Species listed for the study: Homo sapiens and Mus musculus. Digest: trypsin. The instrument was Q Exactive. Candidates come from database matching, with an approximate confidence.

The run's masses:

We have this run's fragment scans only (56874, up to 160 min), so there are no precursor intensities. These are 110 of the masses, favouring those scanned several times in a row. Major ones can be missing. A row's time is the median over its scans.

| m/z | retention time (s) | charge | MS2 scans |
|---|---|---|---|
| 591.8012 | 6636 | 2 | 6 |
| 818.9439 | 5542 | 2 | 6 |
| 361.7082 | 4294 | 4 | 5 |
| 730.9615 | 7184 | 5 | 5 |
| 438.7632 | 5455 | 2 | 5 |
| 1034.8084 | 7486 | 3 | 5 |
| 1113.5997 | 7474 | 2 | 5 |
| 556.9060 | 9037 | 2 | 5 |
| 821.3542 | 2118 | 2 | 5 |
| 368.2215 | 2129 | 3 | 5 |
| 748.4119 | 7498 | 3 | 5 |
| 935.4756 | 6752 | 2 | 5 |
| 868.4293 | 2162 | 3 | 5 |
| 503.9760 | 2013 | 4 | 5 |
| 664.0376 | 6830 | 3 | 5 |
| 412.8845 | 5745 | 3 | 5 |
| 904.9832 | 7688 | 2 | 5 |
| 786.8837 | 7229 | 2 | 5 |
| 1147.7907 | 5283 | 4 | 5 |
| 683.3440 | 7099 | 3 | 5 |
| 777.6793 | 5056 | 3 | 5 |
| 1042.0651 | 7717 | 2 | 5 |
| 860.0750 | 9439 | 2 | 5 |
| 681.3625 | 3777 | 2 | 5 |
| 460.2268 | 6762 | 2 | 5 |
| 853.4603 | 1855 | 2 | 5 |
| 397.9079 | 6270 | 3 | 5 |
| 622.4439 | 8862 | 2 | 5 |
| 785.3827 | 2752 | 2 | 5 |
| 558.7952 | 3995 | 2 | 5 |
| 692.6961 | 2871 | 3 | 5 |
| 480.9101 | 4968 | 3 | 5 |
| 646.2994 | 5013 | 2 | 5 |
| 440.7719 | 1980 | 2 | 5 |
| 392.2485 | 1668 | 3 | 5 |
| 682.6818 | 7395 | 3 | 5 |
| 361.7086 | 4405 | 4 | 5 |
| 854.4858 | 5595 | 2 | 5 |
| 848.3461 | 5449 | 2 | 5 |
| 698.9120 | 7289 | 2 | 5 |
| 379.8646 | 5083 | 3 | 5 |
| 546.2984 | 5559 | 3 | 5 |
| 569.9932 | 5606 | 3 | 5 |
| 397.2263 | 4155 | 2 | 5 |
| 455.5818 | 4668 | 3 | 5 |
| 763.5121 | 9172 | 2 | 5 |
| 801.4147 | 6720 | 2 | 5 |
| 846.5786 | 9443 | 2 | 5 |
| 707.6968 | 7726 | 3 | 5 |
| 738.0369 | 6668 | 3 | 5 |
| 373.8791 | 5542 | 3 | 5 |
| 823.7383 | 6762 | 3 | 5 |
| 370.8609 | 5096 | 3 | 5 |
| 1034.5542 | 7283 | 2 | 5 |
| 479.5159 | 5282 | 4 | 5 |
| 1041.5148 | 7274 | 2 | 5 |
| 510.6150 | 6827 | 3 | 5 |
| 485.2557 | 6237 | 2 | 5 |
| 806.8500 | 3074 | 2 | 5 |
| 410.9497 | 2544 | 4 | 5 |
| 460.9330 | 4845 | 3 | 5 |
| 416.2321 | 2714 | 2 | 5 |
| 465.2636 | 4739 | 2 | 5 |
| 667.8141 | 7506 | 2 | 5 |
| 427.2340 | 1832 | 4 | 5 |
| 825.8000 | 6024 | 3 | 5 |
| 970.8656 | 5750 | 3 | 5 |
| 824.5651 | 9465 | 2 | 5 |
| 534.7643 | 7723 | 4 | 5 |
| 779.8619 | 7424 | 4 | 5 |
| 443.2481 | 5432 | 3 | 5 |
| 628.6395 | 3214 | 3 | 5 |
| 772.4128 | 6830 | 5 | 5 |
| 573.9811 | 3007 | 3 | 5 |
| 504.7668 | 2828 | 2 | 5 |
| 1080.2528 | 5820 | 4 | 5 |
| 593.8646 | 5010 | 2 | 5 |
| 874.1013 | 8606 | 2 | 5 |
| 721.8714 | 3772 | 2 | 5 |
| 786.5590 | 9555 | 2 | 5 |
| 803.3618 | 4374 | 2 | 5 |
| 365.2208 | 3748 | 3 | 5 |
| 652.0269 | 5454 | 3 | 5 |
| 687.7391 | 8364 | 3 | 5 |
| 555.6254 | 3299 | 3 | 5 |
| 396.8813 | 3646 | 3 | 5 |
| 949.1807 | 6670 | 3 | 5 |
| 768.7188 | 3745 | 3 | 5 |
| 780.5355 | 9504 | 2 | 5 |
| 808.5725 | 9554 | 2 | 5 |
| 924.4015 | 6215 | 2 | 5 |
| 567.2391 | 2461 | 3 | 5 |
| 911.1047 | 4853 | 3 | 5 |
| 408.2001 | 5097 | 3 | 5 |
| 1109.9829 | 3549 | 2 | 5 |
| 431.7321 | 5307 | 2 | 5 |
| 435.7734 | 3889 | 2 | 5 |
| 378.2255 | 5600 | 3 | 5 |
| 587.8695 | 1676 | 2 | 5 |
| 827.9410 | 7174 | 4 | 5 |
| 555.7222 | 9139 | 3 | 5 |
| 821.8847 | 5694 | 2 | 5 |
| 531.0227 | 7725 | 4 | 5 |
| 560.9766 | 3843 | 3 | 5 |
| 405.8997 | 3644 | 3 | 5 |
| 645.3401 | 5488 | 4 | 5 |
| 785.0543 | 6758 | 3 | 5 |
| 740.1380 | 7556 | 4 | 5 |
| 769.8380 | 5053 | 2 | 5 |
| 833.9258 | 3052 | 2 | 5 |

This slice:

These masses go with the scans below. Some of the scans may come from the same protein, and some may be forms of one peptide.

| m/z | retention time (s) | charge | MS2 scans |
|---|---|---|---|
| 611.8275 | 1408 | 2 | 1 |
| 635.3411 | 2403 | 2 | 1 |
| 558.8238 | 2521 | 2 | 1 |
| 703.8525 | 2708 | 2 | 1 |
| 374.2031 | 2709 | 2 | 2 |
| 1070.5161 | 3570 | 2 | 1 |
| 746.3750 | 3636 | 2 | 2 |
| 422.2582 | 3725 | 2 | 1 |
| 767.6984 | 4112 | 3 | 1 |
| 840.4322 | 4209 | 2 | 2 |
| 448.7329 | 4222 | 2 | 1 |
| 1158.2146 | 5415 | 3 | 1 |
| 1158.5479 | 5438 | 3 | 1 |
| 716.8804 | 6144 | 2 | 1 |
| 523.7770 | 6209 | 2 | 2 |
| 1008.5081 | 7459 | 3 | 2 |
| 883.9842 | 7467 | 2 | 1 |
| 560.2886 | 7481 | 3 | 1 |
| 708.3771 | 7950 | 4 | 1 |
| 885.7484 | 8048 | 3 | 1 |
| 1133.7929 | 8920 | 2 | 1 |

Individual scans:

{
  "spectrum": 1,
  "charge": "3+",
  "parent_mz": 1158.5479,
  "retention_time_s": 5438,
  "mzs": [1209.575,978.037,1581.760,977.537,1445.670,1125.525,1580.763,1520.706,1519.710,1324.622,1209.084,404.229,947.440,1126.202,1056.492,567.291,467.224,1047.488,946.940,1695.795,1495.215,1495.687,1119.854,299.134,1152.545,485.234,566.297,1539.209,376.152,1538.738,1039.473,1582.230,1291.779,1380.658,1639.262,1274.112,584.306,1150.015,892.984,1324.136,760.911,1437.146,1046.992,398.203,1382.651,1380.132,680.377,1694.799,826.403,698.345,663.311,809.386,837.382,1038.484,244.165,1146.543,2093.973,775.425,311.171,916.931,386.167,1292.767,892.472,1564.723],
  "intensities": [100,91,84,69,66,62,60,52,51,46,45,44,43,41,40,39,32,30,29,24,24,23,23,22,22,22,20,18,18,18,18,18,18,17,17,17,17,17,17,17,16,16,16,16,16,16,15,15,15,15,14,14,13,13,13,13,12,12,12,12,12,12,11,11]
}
Proposed peptides:
  VPNSSVNQTEPQVSSSHN[Deamidated]PTSTEEQQLYWAK [85%]
Source protein: Dual E2 ubiquitin-conjugating enzyme/E3 ubiquitin-protein ligase BIRC6 (BIRC6, Q9NR09)
Fragment annotation:
mz,ion
404.23,y3
567.29,y4
680.38,y5
1382.65,y11
1580.76,y13
1695.80,y14
916.93,y15 2+
2093.97,y18
1047.49,y18 2+
1209.58,y21 2+
1324.62,y23 2+
1445.67,y25 2+
1495.22,y26 2+
1538.74,y27 2+
1582.23,y28 2+
1639.26,y29 2+
1125.53,y30 3+
311.17,b3
398.20,b4
485.23,b5
584.31,b6
698.35,b7
826.40,b8
1056.49,b10
1380.66,b13
947.44,b18 2+
1380.13,y24-NH3 2+
1437.15,y25-NH3 2+
467.22,b5-H2O
566.30,b6-H2O
809.39,b8-NH3
1038.48,b10-H2O
1039.47,b10-NH3
1152.55,precursor-H2O 3+
299.13,PNS internal
386.17,EQQ internal
1581.76,y13 13C

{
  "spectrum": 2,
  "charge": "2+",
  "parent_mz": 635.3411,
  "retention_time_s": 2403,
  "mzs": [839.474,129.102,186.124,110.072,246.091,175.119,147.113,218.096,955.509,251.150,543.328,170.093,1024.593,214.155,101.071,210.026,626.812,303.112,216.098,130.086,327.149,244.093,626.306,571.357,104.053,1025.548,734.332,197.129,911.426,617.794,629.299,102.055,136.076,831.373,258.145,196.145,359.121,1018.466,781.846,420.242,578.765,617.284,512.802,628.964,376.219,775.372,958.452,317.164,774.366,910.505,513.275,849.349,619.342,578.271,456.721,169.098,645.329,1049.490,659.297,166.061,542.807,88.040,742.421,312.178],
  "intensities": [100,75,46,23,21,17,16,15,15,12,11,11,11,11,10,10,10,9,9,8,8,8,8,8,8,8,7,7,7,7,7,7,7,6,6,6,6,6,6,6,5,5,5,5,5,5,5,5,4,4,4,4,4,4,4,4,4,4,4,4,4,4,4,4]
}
Proposed peptides:
  NMGKPAQPALSR [99%]
Source protein: RNA cytidine acetyltransferase (NAT10, Q9H0A0)
Fragment annotation:
mz,ion
175.12,y1
543.33,y5
742.42,y7
839.47,y8
420.24,y8 2+
1024.59,y10
512.80,y10 2+
246.09,b2
303.11,b3
218.10,a2
317.16,MGK internal
101.07,imm Q
104.05,imm M

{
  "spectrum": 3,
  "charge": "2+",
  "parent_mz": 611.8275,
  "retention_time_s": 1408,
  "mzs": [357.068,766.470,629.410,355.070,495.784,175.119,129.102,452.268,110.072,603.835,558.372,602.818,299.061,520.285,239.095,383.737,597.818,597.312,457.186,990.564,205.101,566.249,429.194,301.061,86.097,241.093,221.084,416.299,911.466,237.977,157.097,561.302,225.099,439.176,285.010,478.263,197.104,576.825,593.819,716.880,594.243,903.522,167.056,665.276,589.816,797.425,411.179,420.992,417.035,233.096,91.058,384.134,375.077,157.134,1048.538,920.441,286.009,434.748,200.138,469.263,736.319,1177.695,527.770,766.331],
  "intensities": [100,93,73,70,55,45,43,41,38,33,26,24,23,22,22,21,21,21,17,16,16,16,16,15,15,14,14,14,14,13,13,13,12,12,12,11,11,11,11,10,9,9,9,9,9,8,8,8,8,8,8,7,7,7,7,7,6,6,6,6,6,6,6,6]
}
Proposed peptides:
  TMSHHAAALKR [99%]
Source protein: Dual E2 ubiquitin-conjugating enzyme/E3 ubiquitin-protein ligase BIRC6 (BIRC6, Q9NR09)
Fragment annotation:
mz,ion
175.12,y1
416.30,y3
558.37,y5
629.41,y6
766.47,y7
383.74,y7 2+
903.52,y8
452.27,y8 2+
990.56,y9
495.78,y9 2+
561.30,y10 2+
233.10,b2
457.19,b4
594.24,b5
665.28,b6
736.32,b7
920.44,b9
1048.54,b10
439.18,b4-H2O
205.10,a2
429.19,a4
566.25,a5
602.82,precursor-H2O 2+
197.10,SH-CO internal
225.10,SH internal
86.10,imm L/I
110.07,imm H

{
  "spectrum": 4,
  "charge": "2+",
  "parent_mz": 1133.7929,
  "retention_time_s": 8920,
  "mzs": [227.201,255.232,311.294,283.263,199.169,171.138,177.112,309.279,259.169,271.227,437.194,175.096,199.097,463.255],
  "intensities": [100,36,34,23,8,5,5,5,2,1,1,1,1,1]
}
Proposed peptides: unassigned

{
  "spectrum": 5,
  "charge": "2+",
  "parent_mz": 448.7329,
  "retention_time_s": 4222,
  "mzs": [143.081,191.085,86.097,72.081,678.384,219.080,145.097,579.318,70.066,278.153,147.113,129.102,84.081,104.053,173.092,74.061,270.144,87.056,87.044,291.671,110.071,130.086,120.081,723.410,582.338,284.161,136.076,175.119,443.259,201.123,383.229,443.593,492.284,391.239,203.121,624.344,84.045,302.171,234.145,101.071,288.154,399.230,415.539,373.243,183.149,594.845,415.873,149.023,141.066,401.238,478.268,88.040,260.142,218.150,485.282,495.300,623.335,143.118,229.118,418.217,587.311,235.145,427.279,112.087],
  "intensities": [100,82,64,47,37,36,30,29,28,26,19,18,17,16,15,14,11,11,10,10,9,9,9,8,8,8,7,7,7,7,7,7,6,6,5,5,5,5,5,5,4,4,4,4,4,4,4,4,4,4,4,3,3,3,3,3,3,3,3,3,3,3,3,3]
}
Proposed peptides:
  SMVSTIMK [99%]
Source protein: Dual E2 ubiquitin-conjugating enzyme/E3 ubiquitin-protein ligase BIRC6 (BIRC6, Q9NR09)
Fragment annotation:
mz,ion
147.11,y1
278.15,y2
391.24,y3
492.28,y4
579.32,y5
678.38,y6
219.08,b2
129.10,y1-H2O
130.09,y1-NH3
260.14,y2-H2O
191.09,a2
270.14,VST-H2O internal
284.16,STI-H2O internal
288.15,VST internal
302.17,STI internal
401.24,VSTI internal
72.08,imm V
74.06,imm T
84.08,imm K-NH3
86.10,imm L/I
104.05,imm M

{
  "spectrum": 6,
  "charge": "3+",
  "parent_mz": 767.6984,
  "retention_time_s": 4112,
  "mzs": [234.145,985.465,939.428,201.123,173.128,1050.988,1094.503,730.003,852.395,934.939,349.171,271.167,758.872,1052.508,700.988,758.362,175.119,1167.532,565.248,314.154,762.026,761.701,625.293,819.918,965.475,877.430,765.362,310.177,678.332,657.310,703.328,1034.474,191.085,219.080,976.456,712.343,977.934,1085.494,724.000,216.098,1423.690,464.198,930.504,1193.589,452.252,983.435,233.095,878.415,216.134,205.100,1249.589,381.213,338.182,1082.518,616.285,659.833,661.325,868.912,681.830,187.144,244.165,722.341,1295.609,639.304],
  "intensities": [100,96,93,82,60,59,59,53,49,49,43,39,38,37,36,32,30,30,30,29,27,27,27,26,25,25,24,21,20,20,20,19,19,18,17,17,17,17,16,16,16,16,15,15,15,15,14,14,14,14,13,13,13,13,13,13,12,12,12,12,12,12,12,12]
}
Proposed peptides:
  LSMTDDSKKQDLSSSLTDDSK [99%]
Source protein: Dual E2 ubiquitin-conjugating enzyme/E3 ubiquitin-protein ligase BIRC6 (BIRC6, Q9NR09)
Fragment annotation:
mz,ion
234.15,y2
349.17,y3
464.20,y4
565.25,y5
678.33,y6
765.36,y7
852.40,y8
939.43,y9
1052.51,y10
1167.53,y11
1295.61,y12
1423.69,y13
712.34,y13 2+
819.92,y15 2+
877.43,y16 2+
934.94,y17 2+
985.47,y18 2+
657.31,y18 3+
1050.99,y19 2+
700.99,y19 3+
1094.50,y20 2+
730.00,y20 3+
201.12,b2
1249.59,b11
625.29,b11 2+
681.83,b12 2+
868.91,b16 2+
1034.47,b19 2+
216.13,y2-H2O
639.30,y12-H2O 2+
976.46,y18-H2O 2+
1085.49,y20-H2O 2+
314.15,b3-H2O
616.29,b11-H2O 2+
173.13,a2
761.70,precursor-H2O 3+
762.03,precursor-NH3 3+
191.09,SM-CO internal
205.10,MT-CO internal
219.08,SM internal
233.10,MT internal

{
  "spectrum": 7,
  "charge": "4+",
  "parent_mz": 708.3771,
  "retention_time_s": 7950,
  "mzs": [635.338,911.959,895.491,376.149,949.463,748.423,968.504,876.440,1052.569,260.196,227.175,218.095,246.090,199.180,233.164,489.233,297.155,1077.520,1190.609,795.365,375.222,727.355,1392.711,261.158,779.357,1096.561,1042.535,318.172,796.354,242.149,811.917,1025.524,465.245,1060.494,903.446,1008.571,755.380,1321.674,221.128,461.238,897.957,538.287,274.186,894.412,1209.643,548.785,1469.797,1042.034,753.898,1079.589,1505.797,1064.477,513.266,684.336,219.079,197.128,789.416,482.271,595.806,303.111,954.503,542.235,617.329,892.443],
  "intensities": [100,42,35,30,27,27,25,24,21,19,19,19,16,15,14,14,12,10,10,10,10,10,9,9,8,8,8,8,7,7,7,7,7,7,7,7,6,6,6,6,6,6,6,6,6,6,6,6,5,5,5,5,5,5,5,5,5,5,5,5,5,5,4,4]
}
Proposed peptides:
  NMGKPAQPALSREELEALFLPYDLK [99%]
Source protein: RNA cytidine acetyltransferase (NAT10, Q9H0A0)
Fragment annotation:
mz,ion
260.20,y2
375.22,y3
538.29,y4
635.34,y5
318.17,y5 2+
748.42,y6
895.49,y7
1008.57,y8
1052.57,y18 2+
246.09,b2
303.11,b3
727.36,b7
755.38,b14 2+
811.92,b15 2+
876.44,b16 2+
911.96,b17 2+
968.50,b18 2+
1042.03,b19 2+
617.33,y5-H2O
903.45,b17-NH3 2+
218.10,a2
233.16,LF-CO internal
261.16,LF internal
297.16,PAQ internal
376.15,PYD internal
461.24,EALF internal
465.25,PAQPA internal
489.23,LPYD internal
1042.54,b19 2+ 13C

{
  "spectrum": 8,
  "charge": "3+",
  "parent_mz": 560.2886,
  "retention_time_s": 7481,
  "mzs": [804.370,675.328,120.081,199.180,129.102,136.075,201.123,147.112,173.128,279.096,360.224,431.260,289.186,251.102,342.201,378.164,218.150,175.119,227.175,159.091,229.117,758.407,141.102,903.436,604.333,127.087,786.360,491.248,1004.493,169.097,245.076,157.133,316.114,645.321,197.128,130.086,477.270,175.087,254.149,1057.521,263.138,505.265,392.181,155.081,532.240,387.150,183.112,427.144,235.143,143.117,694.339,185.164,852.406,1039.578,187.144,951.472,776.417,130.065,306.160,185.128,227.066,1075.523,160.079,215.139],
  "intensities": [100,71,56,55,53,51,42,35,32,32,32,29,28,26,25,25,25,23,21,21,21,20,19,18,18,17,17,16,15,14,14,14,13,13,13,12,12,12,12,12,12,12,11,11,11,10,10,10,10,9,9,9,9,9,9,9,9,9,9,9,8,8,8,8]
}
Proposed peptides:
  LLDYVATVEDEAAAAK [99%]
Source protein: Dual E2 ubiquitin-conjugating enzyme/E3 ubiquitin-protein ligase BIRC6 (BIRC6, Q9NR09)
Fragment annotation:
mz,ion
147.11,y1
218.15,y2
289.19,y3
360.22,y4
431.26,y5
675.33,y7
804.37,y8
903.44,y9
1004.49,y10
1075.52,y11
227.18,b2
342.20,b3
505.27,b4
604.33,b5
776.42,b7
129.10,y1-H2O
130.09,y1-NH3
201.12,y2-NH3
786.36,y8-H2O
1057.52,y11-H2O
758.41,b7-H2O
199.18,a2
477.27,a4
227.07,ED-H2O internal
229.12,LD internal
235.14,YV-CO internal
245.08,ED internal
251.10,DY-CO internal
263.14,YV internal
279.10,DY internal
316.11,DEA internal
378.16,DYV internal
387.15,DEAA internal
392.18,LDY internal
491.25,LDYV internal
136.08,imm Y

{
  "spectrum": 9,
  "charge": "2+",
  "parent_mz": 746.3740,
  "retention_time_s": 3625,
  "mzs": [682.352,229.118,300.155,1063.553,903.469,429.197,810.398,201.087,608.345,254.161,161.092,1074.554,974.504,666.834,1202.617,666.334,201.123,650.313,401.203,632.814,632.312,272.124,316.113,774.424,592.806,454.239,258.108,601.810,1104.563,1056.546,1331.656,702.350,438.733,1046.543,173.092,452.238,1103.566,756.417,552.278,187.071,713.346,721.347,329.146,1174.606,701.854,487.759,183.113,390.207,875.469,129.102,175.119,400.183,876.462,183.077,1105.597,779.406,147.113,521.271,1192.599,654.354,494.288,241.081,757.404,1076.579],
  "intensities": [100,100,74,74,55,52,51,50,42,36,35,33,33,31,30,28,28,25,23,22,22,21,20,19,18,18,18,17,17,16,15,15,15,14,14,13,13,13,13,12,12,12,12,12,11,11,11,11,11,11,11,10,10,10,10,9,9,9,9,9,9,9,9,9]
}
Proposed peptides:
  LDAEPRPPPTQEAA [99%]
Source protein: Phenylalanine--tRNA ligase alpha subunit (FARSA, Q9Y285)
Fragment annotation:
mz,ion
161.09,y2
713.35,y7
810.40,y8
1063.55,y10
1192.60,y11
229.12,b2
300.16,b3
429.20,b4
682.35,b6
779.41,b7
390.21,b7 2+
876.46,b8
438.73,b8 2+
1074.55,b10
1202.62,b11
601.81,b11 2+
1331.66,b12
666.33,b12 2+
701.85,b13 2+
272.12,y3-H2O
400.18,y4-H2O
1056.55,b10-H2O
592.81,b11-H2O 2+
201.12,a2
401.20,a4
654.35,a6
173.09,AE-CO internal
183.08,AE-H2O internal
187.07,DA internal
201.09,AE internal
254.16,PR internal
258.11,QE internal
316.11,DAE internal
329.15,QEA internal
454.24,AEPR internal
521.27,PPPTQ internal
650.31,PPPTQE internal
666.83,b12 2+ 13C
702.35,b13 2+ 13C

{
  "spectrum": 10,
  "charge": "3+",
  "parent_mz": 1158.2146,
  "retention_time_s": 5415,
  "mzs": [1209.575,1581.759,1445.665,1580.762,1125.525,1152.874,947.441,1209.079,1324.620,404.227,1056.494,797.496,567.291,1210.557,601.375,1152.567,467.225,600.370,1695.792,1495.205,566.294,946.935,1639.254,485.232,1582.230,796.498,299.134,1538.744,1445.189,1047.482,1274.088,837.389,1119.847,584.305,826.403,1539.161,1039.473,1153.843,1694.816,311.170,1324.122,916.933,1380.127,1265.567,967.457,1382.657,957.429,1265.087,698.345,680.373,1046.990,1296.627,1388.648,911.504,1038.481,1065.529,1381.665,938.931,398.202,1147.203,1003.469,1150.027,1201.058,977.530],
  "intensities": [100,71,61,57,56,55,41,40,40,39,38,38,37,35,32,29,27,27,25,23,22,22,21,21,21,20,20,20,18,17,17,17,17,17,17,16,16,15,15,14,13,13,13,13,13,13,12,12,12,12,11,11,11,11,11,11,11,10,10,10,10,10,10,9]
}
Against scan 1, the neutral mass is about 1.00 Da lighter. The peaks in common include scan 1's b7, b8, b10, y3, y4, y5, y11 and y13. Moved by the same mass, divided by the ion's charge: that scan's b18 2+ to 946.94, y14 to 1694.82, y18 2+ to 1046.99, y21 2+ to 1209.08, y23 2+ to 1324.12.
Proposed peptides:
  VPNSSVNQTEPQVSSSHNPTSTEEQQLYWAK [99%]
Source protein: Dual E2 ubiquitin-conjugating enzyme/E3 ubiquitin-protein ligase BIRC6 (BIRC6, Q9NR09)
Fragment annotation:
mz,ion
404.23,y3
567.29,y4
680.37,y5
1065.53,y8
1382.66,y11
1580.76,y13
1694.82,y14
1003.47,y17 2+
1046.99,y18 2+
1209.08,y21 2+
1324.12,y23 2+
1445.19,y25 2+
1581.76,y28 2+
311.17,b3
398.20,b4
485.23,b5
584.31,b6
698.35,b7
826.40,b8
1056.49,b10
946.94,b18 2+
1265.09,y22-NH3 2+
467.23,b5-H2O
566.29,b6-H2O
1038.48,b10-H2O
1039.47,b10-NH3
299.13,PNS internal
947.44,b18 2+ 13C
1047.48,y18 2+ 13C
1209.58,y21 2+ 13C
1324.62,y23 2+ 13C

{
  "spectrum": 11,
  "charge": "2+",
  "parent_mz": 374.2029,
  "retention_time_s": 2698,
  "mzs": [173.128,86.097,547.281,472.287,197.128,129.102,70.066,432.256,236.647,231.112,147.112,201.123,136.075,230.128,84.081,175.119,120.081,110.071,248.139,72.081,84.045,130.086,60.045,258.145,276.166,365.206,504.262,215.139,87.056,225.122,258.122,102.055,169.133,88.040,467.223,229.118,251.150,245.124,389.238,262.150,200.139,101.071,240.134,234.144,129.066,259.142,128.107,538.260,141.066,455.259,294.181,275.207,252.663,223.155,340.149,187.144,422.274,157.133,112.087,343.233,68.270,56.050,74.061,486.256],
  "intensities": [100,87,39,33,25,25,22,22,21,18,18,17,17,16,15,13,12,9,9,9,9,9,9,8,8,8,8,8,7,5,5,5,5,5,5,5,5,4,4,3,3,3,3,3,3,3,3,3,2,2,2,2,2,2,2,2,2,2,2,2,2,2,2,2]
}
Proposed peptides:
  SLDGLSR [85%]
Source protein: Dual E2 ubiquitin-conjugating enzyme/E3 ubiquitin-protein ligase BIRC6 (BIRC6, Q9NR09)
Fragment annotation:
mz,ion
175.12,y1
262.15,y2
432.26,y4
547.28,y5
201.12,b2
486.26,b5
245.12,y2-NH3
60.05,a1
173.13,a2
229.12,LD internal
240.13,GLS-H2O internal
258.15,GLS internal
86.10,imm L/I
88.04,imm D
112.09,imm R-NH3

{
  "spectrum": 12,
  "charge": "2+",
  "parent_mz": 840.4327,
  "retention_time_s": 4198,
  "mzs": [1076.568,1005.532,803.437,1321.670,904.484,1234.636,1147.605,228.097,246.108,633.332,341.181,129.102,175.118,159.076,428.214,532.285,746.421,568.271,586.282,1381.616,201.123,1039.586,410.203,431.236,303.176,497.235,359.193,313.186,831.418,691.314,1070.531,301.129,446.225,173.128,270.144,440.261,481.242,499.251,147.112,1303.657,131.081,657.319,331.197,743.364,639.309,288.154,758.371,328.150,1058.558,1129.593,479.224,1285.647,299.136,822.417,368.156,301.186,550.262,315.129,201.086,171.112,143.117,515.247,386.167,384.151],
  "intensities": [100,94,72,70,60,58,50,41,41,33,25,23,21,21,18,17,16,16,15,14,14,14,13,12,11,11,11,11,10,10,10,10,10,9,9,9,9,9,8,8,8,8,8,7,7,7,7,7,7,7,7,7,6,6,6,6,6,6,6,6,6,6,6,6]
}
Proposed peptides:
  SASLSSAATTGLTTQQR [99%]
Source protein: Dual E2 ubiquitin-conjugating enzyme/E3 ubiquitin-protein ligase BIRC6 (BIRC6, Q9NR09)
Fragment annotation:
mz,ion
175.12,y1
303.18,y2
431.24,y3
532.29,y4
633.33,y5
746.42,y6
803.44,y7
904.48,y8
1005.53,y9
1076.57,y10
1147.61,y11
1234.64,y12
1321.67,y13
159.08,b2
246.11,b3
359.19,b4
446.23,b5
1058.56,y10-H2O
1129.59,y11-H2O
1303.66,y13-H2O
228.10,b3-H2O
341.18,b4-H2O
428.21,b5-H2O
515.25,b6-H2O
586.28,b7-H2O
657.32,b8-H2O
758.37,b9-H2O
131.08,a2
331.20,a4
831.42,precursor-H2O 2+
143.12,GL-CO internal
171.11,GL internal
173.13,SL-CO internal
201.12,SL internal
270.14,SLS-H2O internal
288.15,SLS internal

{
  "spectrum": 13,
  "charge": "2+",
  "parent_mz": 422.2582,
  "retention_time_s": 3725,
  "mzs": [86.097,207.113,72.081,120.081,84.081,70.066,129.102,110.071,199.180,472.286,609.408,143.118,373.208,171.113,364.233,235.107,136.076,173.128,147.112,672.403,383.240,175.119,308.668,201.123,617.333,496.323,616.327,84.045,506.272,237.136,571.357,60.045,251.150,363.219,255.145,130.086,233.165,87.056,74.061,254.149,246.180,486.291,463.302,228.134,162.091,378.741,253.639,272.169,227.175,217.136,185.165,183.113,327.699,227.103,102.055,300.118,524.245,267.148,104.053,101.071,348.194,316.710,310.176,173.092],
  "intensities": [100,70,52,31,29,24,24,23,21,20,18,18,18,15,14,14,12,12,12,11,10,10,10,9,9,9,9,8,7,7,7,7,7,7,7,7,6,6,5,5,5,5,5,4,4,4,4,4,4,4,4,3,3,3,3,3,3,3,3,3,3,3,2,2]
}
Proposed peptides:
  SFLIHVK [99%]
Source protein: Dual E2 ubiquitin-conjugating enzyme/E3 ubiquitin-protein ligase BIRC6 (BIRC6, Q9NR09)
Fragment annotation:
mz,ion
147.11,y1
246.18,y2
383.24,y3
496.32,y4
609.41,y5
378.74,y6 2+
235.11,b2
348.19,b3
129.10,y1-H2O
130.09,y1-NH3
60.05,a1
207.11,a2
199.18,LI-CO internal
227.18,LI internal
237.14,HV internal
251.15,IH internal
364.23,LIH internal
463.30,LIHV internal
72.08,imm V
84.08,imm K-NH3
86.10,imm L/I
110.07,imm H
120.08,imm F

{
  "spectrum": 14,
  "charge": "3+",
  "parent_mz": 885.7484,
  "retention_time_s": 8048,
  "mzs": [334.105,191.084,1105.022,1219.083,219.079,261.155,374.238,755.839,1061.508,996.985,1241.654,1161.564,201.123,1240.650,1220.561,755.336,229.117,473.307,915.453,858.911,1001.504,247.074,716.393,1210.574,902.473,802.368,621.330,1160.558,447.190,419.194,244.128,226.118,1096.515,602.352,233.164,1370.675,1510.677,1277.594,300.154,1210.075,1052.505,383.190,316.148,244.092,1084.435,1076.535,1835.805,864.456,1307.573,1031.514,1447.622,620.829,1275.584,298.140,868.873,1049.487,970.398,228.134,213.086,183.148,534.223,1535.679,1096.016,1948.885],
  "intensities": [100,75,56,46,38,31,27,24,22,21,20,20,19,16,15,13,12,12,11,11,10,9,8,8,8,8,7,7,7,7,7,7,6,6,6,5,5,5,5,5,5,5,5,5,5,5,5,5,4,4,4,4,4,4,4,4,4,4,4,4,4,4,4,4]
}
Proposed peptides:
  SMDLSEYIIRGDDEEWNEVLNK [99%]
Source protein: RNA cytidine acetyltransferase (NAT10, Q9H0A0)
Fragment annotation:
mz,ion
261.16,y2
374.24,y3
473.31,y4
602.35,y5
716.39,y6
902.47,y7
1031.51,y8
1160.56,y9
1275.58,y10
1447.62,y12
802.37,y13 2+
858.91,y14 2+
915.45,y15 2+
996.99,y16 2+
1061.51,y17 2+
1105.02,y18 2+
1161.56,y19 2+
1219.08,y20 2+
219.08,b2
334.11,b3
447.19,b4
534.22,b5
1052.51,b9
244.13,y2-NH3
1096.02,y18-H2O 2+
1096.52,y18-NH3 2+
1210.08,y20-H2O 2+
1210.57,y20-NH3 2+
868.87,b15-NH3 2+
191.08,a2
419.19,a4
201.12,LS internal
228.13,LN internal
229.12,DL internal
244.09,NE internal
247.07,MD internal
298.14,DLS-H2O internal
316.15,DLS internal

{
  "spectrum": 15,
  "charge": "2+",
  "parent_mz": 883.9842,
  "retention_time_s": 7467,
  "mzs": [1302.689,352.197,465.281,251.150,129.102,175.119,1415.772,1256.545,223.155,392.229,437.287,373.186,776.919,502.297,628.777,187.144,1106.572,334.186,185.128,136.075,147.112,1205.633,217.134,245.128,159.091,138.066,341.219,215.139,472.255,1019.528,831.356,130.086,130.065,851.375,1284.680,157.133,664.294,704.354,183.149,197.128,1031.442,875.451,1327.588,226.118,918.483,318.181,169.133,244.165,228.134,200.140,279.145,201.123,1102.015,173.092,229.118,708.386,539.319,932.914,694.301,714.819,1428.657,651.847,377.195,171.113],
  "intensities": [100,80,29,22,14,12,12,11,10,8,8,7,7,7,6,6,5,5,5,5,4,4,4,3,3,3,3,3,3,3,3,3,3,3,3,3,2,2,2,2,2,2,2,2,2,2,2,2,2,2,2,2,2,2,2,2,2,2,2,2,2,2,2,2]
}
Proposed peptides:
  TLHLPVSTTLSDVLDR [99%]
Source protein: Dual E2 ubiquitin-conjugating enzyme/E3 ubiquitin-protein ligase BIRC6 (BIRC6, Q9NR09)
Fragment annotation:
mz,ion
175.12,y1
502.30,y4
704.35,y6
918.48,y8
1019.53,y9
1106.57,y10
1205.63,y11
1302.69,y12
651.85,y12 2+
1415.77,y13
708.39,y13 2+
776.92,y14 2+
215.14,b2
352.20,b3
465.28,b4
1284.68,y12-H2O
197.13,b2-H2O
334.19,b3-H2O
187.14,a2
437.29,a4
201.12,LS internal
223.16,LH-CO internal
229.12,LD internal
251.15,LH internal

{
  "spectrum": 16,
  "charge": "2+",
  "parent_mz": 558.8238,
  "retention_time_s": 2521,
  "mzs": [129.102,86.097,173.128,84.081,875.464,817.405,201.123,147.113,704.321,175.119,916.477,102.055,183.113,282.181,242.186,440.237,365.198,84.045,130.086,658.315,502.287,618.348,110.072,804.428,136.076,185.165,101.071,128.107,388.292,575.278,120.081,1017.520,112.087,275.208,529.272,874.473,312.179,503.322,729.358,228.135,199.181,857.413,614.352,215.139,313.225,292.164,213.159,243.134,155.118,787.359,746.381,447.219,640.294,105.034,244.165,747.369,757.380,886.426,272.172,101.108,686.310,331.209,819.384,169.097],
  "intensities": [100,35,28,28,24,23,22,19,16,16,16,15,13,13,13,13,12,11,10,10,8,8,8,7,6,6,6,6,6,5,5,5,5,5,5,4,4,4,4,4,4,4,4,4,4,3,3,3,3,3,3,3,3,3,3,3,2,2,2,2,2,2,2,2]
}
Proposed peptides:
  KIADADLSRK [95%]
Source protein: Isoform 3 of Aspartyl/asparaginyl beta-hydroxylase (ASPH, Q12797-3)
Fragment annotation:
mz,ion
147.11,y1
503.32,y4
618.35,y5
804.43,y7
875.46,y8
242.19,b2
313.23,b3
129.10,y1-H2O
130.09,y1-NH3
101.11,a1
84.08,imm K-NH3
86.10,imm L/I
112.09,imm R-NH3

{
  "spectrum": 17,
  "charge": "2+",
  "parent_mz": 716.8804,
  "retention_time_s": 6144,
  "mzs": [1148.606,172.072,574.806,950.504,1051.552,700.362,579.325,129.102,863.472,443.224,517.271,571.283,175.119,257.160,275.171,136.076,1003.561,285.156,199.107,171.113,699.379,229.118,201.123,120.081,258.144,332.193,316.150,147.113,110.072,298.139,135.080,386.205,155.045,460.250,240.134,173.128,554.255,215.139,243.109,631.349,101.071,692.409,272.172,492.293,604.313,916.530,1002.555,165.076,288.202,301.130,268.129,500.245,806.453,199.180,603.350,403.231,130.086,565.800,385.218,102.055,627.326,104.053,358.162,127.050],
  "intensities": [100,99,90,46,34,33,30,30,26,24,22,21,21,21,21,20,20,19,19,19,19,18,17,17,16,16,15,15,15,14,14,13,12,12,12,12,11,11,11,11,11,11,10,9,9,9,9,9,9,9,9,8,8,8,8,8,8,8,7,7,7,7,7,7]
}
Proposed peptides:
  GNLPTSGNISGFIR [99%]
Source protein: Dual E2 ubiquitin-conjugating enzyme/E3 ubiquitin-protein ligase BIRC6 (BIRC6, Q9NR09)
Fragment annotation:
mz,ion
175.12,y1
288.20,y2
492.29,y4
579.33,y5
692.41,y6
806.45,y7
863.47,y8
950.50,y9
1051.55,y10
1148.61,y11
574.81,y11 2+
631.35,y12 2+
172.07,b2
285.16,b3
517.27,y10-H2O 2+
565.80,y11-H2O 2+
155.05,b2-NH3
268.13,b3-NH3
257.16,a3
171.11,PT-CO internal
173.13,IS-CO internal
199.11,PT internal
201.12,IS internal
240.13,ISG-H2O internal
258.14,ISG internal
120.08,imm F

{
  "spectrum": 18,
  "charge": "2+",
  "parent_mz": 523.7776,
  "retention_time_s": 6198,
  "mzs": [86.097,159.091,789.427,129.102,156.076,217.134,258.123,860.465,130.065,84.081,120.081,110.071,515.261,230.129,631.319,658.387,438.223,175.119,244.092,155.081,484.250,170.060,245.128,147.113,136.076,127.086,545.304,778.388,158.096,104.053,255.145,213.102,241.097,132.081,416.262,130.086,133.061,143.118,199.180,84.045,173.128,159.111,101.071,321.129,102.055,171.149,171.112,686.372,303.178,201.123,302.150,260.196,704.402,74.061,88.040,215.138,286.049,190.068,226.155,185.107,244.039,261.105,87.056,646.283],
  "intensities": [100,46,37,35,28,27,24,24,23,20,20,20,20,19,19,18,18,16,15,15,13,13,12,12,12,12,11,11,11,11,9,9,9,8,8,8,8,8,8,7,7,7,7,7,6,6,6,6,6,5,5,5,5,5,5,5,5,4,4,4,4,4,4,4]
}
Proposed peptides:
  WAMLEQIR [99%]
Source protein: Dual E2 ubiquitin-conjugating enzyme/E3 ubiquitin-protein ligase BIRC6 (BIRC6, Q9NR09)
Fragment annotation:
mz,ion
175.12,y1
416.26,y3
545.30,y4
658.39,y5
789.43,y6
860.47,y7
258.12,b2
230.13,a2
515.26,precursor-NH3 2+
84.05,imm E-H2O
86.10,imm L/I
101.07,imm Q
102.06,imm E
104.05,imm M
159.09,imm W

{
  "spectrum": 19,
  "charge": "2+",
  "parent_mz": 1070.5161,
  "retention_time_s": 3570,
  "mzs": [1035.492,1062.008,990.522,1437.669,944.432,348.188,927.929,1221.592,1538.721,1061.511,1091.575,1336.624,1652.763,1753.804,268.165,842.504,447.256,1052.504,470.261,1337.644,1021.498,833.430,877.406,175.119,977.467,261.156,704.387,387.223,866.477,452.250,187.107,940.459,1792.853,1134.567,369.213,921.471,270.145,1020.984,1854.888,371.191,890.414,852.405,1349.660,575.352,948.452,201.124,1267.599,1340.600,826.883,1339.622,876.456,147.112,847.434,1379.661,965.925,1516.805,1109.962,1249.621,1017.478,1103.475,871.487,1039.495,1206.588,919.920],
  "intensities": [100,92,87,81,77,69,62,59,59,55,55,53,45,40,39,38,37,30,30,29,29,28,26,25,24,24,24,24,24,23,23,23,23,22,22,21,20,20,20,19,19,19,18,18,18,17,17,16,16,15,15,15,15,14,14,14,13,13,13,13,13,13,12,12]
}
Proposed peptides:
  VSVTTNTTDSVSDEEKVSGGK [99%]
Source protein: Dual E2 ubiquitin-conjugating enzyme/E3 ubiquitin-protein ligase BIRC6 (BIRC6, Q9NR09)
Fragment annotation:
mz,ion
147.11,y1
261.16,y3
348.19,y4
447.26,y5
575.35,y6
704.39,y7
833.43,y8
948.45,y9
1035.49,y10
1134.57,y11
1221.59,y12
1336.62,y13
1437.67,y14
1538.72,y15
1652.76,y16
826.88,y16 2+
1753.80,y17
877.41,y17 2+
927.93,y18 2+
977.47,y19 2+
1020.98,y20 2+
187.11,b2
387.22,b4
1792.85,b17
1017.48,y10-H2O
268.17,b3-H2O
369.21,b4-H2O
470.26,b5-H2O
1061.51,precursor-H2O 2+
1062.01,precursor-NH3 2+
201.12,VT internal

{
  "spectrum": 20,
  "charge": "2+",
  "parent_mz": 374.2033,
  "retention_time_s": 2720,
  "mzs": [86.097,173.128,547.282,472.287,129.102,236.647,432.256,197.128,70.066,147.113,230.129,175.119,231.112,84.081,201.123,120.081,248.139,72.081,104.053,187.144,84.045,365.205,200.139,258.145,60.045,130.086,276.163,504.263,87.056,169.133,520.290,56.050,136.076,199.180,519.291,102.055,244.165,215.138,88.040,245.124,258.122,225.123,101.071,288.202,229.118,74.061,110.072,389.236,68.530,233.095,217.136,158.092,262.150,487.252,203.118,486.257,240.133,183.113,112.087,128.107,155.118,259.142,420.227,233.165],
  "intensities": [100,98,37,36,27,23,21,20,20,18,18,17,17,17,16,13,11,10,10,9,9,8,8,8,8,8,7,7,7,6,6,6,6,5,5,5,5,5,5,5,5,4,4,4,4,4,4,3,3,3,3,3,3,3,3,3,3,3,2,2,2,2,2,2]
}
Same precursor as scan 11 and at about the same time. Shared peaks include scan 11's b2, b5, y1, y2, y4 and y5.
Proposed peptides:
  SLDGLSR [85%]
Source protein: Dual E2 ubiquitin-conjugating enzyme/E3 ubiquitin-protein ligase BIRC6 (BIRC6, Q9NR09)
Fragment annotation:
mz,ion
175.12,y1
262.15,y2
432.26,y4
547.28,y5
201.12,b2
486.26,b5
158.09,y1-NH3
245.12,y2-NH3
183.11,b2-H2O
60.05,a1
173.13,a2
229.12,LD internal
240.13,GLS-H2O internal
258.15,GLS internal
86.10,imm L/I
88.04,imm D
112.09,imm R-NH3

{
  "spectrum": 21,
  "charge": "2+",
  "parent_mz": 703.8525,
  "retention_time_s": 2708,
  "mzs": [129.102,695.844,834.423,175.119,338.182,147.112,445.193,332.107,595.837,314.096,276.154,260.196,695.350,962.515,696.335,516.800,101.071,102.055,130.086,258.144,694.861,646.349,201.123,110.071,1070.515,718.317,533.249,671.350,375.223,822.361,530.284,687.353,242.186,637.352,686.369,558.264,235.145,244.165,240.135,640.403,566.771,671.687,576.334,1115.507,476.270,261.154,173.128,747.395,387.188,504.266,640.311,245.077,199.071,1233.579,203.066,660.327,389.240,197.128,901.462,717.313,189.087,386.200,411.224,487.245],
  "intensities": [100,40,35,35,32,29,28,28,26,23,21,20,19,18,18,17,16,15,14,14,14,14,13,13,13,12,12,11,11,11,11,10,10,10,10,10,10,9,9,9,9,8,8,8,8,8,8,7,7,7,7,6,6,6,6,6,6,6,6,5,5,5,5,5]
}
Proposed peptides:
  DSELKSTELQEK [99%]
Source protein: Centrosomal protein of 85 kDa (CEP85, Q6P2H3)
Fragment annotation:
mz,ion
147.11,y1
276.15,y2
646.35,y5
747.40,y6
834.42,y7
962.52,y8
203.07,b2
332.11,b3
445.19,b4
660.33,b6
129.10,y1-H2O
130.09,y1-NH3
258.14,y2-H2O
386.20,y3-H2O
387.19,y3-NH3
314.10,b3-H2O
694.86,precursor-H2O 2+
695.35,precursor-NH3 2+
101.07,imm Q
102.06,imm E

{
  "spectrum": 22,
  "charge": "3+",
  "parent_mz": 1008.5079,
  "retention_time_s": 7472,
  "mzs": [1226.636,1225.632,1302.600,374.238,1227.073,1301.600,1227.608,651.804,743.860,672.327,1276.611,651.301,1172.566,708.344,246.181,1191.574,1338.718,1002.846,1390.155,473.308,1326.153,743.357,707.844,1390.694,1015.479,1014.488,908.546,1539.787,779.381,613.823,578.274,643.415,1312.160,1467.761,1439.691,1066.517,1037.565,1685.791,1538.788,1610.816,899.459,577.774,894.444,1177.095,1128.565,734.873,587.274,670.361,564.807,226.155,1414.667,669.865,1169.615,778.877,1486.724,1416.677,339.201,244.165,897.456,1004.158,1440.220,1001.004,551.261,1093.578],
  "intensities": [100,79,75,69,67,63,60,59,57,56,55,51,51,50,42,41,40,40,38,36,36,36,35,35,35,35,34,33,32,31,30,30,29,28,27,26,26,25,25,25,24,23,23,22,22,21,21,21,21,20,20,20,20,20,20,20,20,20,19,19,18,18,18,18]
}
Proposed peptides:
  RLEASDGGLDSAELAAELGMEHQAVVGAVK [99%]
Source protein: Phenylalanine--tRNA ligase alpha subunit (FARSA, Q9Y285)
Fragment annotation:
mz,ion
246.18,y2
374.24,y4
473.31,y5
643.42,y7
908.55,y9
1037.57,y10
1225.63,y12
1338.72,y13
669.87,y13 2+
1467.76,y14
1538.79,y15
672.33,b6
899.46,b9
1014.49,b10
551.26,b11 2+
1172.57,b12
1301.60,b13
651.30,b13 2+
1414.67,b14
707.84,b14 2+
743.36,b15 2+
778.88,b16 2+
1685.79,b17
577.77,b12-H2O 2+
578.27,b12-NH3 2+
1002.85,precursor-NH3 3+
651.80,b13 2+ 13C
670.36,y13 2+ 13C
708.34,b14 2+ 13C
743.86,b15 2+ 13C
779.38,b16 2+ 13C
1226.64,y12 13C
1302.60,b13 13C
1539.79,y15 13C

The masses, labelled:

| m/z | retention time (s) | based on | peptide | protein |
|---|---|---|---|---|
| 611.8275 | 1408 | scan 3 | TMSHHAAALKR | BIRC6 |
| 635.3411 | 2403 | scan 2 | NMGKPAQPALSR | NAT10 |
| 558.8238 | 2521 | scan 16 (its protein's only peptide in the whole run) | KIADADLSRK | ASPH (rests on one peptide) |
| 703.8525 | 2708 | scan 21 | DSELKSTELQEK | CEP85 |
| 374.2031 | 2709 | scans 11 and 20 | SLDGLSR | BIRC6 |
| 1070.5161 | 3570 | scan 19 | VSVTTNTTDSVSDEEKVSGGK | BIRC6 |
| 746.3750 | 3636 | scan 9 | LDAEPRPPPTQEAA | FARSA |
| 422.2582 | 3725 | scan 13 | SFLIHVK | BIRC6 |
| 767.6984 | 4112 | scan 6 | LSMTDDSKKQDLSSSLTDDSK | BIRC6 |
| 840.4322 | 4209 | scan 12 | SASLSSAATTGLTTQQR | BIRC6 |
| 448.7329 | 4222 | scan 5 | SMVSTIMK | BIRC6 |
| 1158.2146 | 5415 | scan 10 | VPNSSVNQTEPQVSSSHNPTSTEEQQLYWAK | BIRC6 |
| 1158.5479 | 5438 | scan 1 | VPNSSVNQTEPQVSSSHN[Deamidated]PTSTEEQQLYWAK | BIRC6 |
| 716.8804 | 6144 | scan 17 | GNLPTSGNISGFIR | BIRC6 |
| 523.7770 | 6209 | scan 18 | WAMLEQIR | BIRC6 |
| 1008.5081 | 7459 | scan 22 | RLEASDGGLDSAELAAELGMEHQAVVGAVK | FARSA |
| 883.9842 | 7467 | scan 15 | TLHLPVSTTLSDVLDR | BIRC6 |
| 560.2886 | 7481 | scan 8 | LLDYVATVEDEAAAAK | BIRC6 |
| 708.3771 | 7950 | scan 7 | NMGKPAQPALSREELEALFLPYDLK | NAT10 |
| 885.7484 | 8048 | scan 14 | SMDLSEYIIRGDDEEWNEVLNK | NAT10 |
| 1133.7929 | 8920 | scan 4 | not assigned | - |

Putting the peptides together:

- Scans 1, 3, 5, 6, 8, 10, 11, 12, 13, 15, 17, 18, 19 and 20: 12 peptides of Dual E2 ubiquitin-conjugating enzyme/E3 ubiquitin-protein ligase BIRC6 (BIRC6, Q9NR09). These scans cover residues 590-596, 1219-1225, 2178-2193, 2944-2964, 3124-3131, 3577-3597, 3740-3756, 3796-3809, 3857-3872, 4261-4291, 4738-4745 and 4789-4799 of its 4857 residues.
- Scans 2, 7 and 14: 3 peptides of RNA cytidine acetyltransferase (NAT10, Q9H0A0). These scans cover residues 799-823 and 957-978 of its 1025 residues.
- Scans 9 and 22: 2 peptides of Phenylalanine--tRNA ligase alpha subunit (FARSA, Q9Y285). These scans cover residues 13-42 and 495-508 of its 508 residues.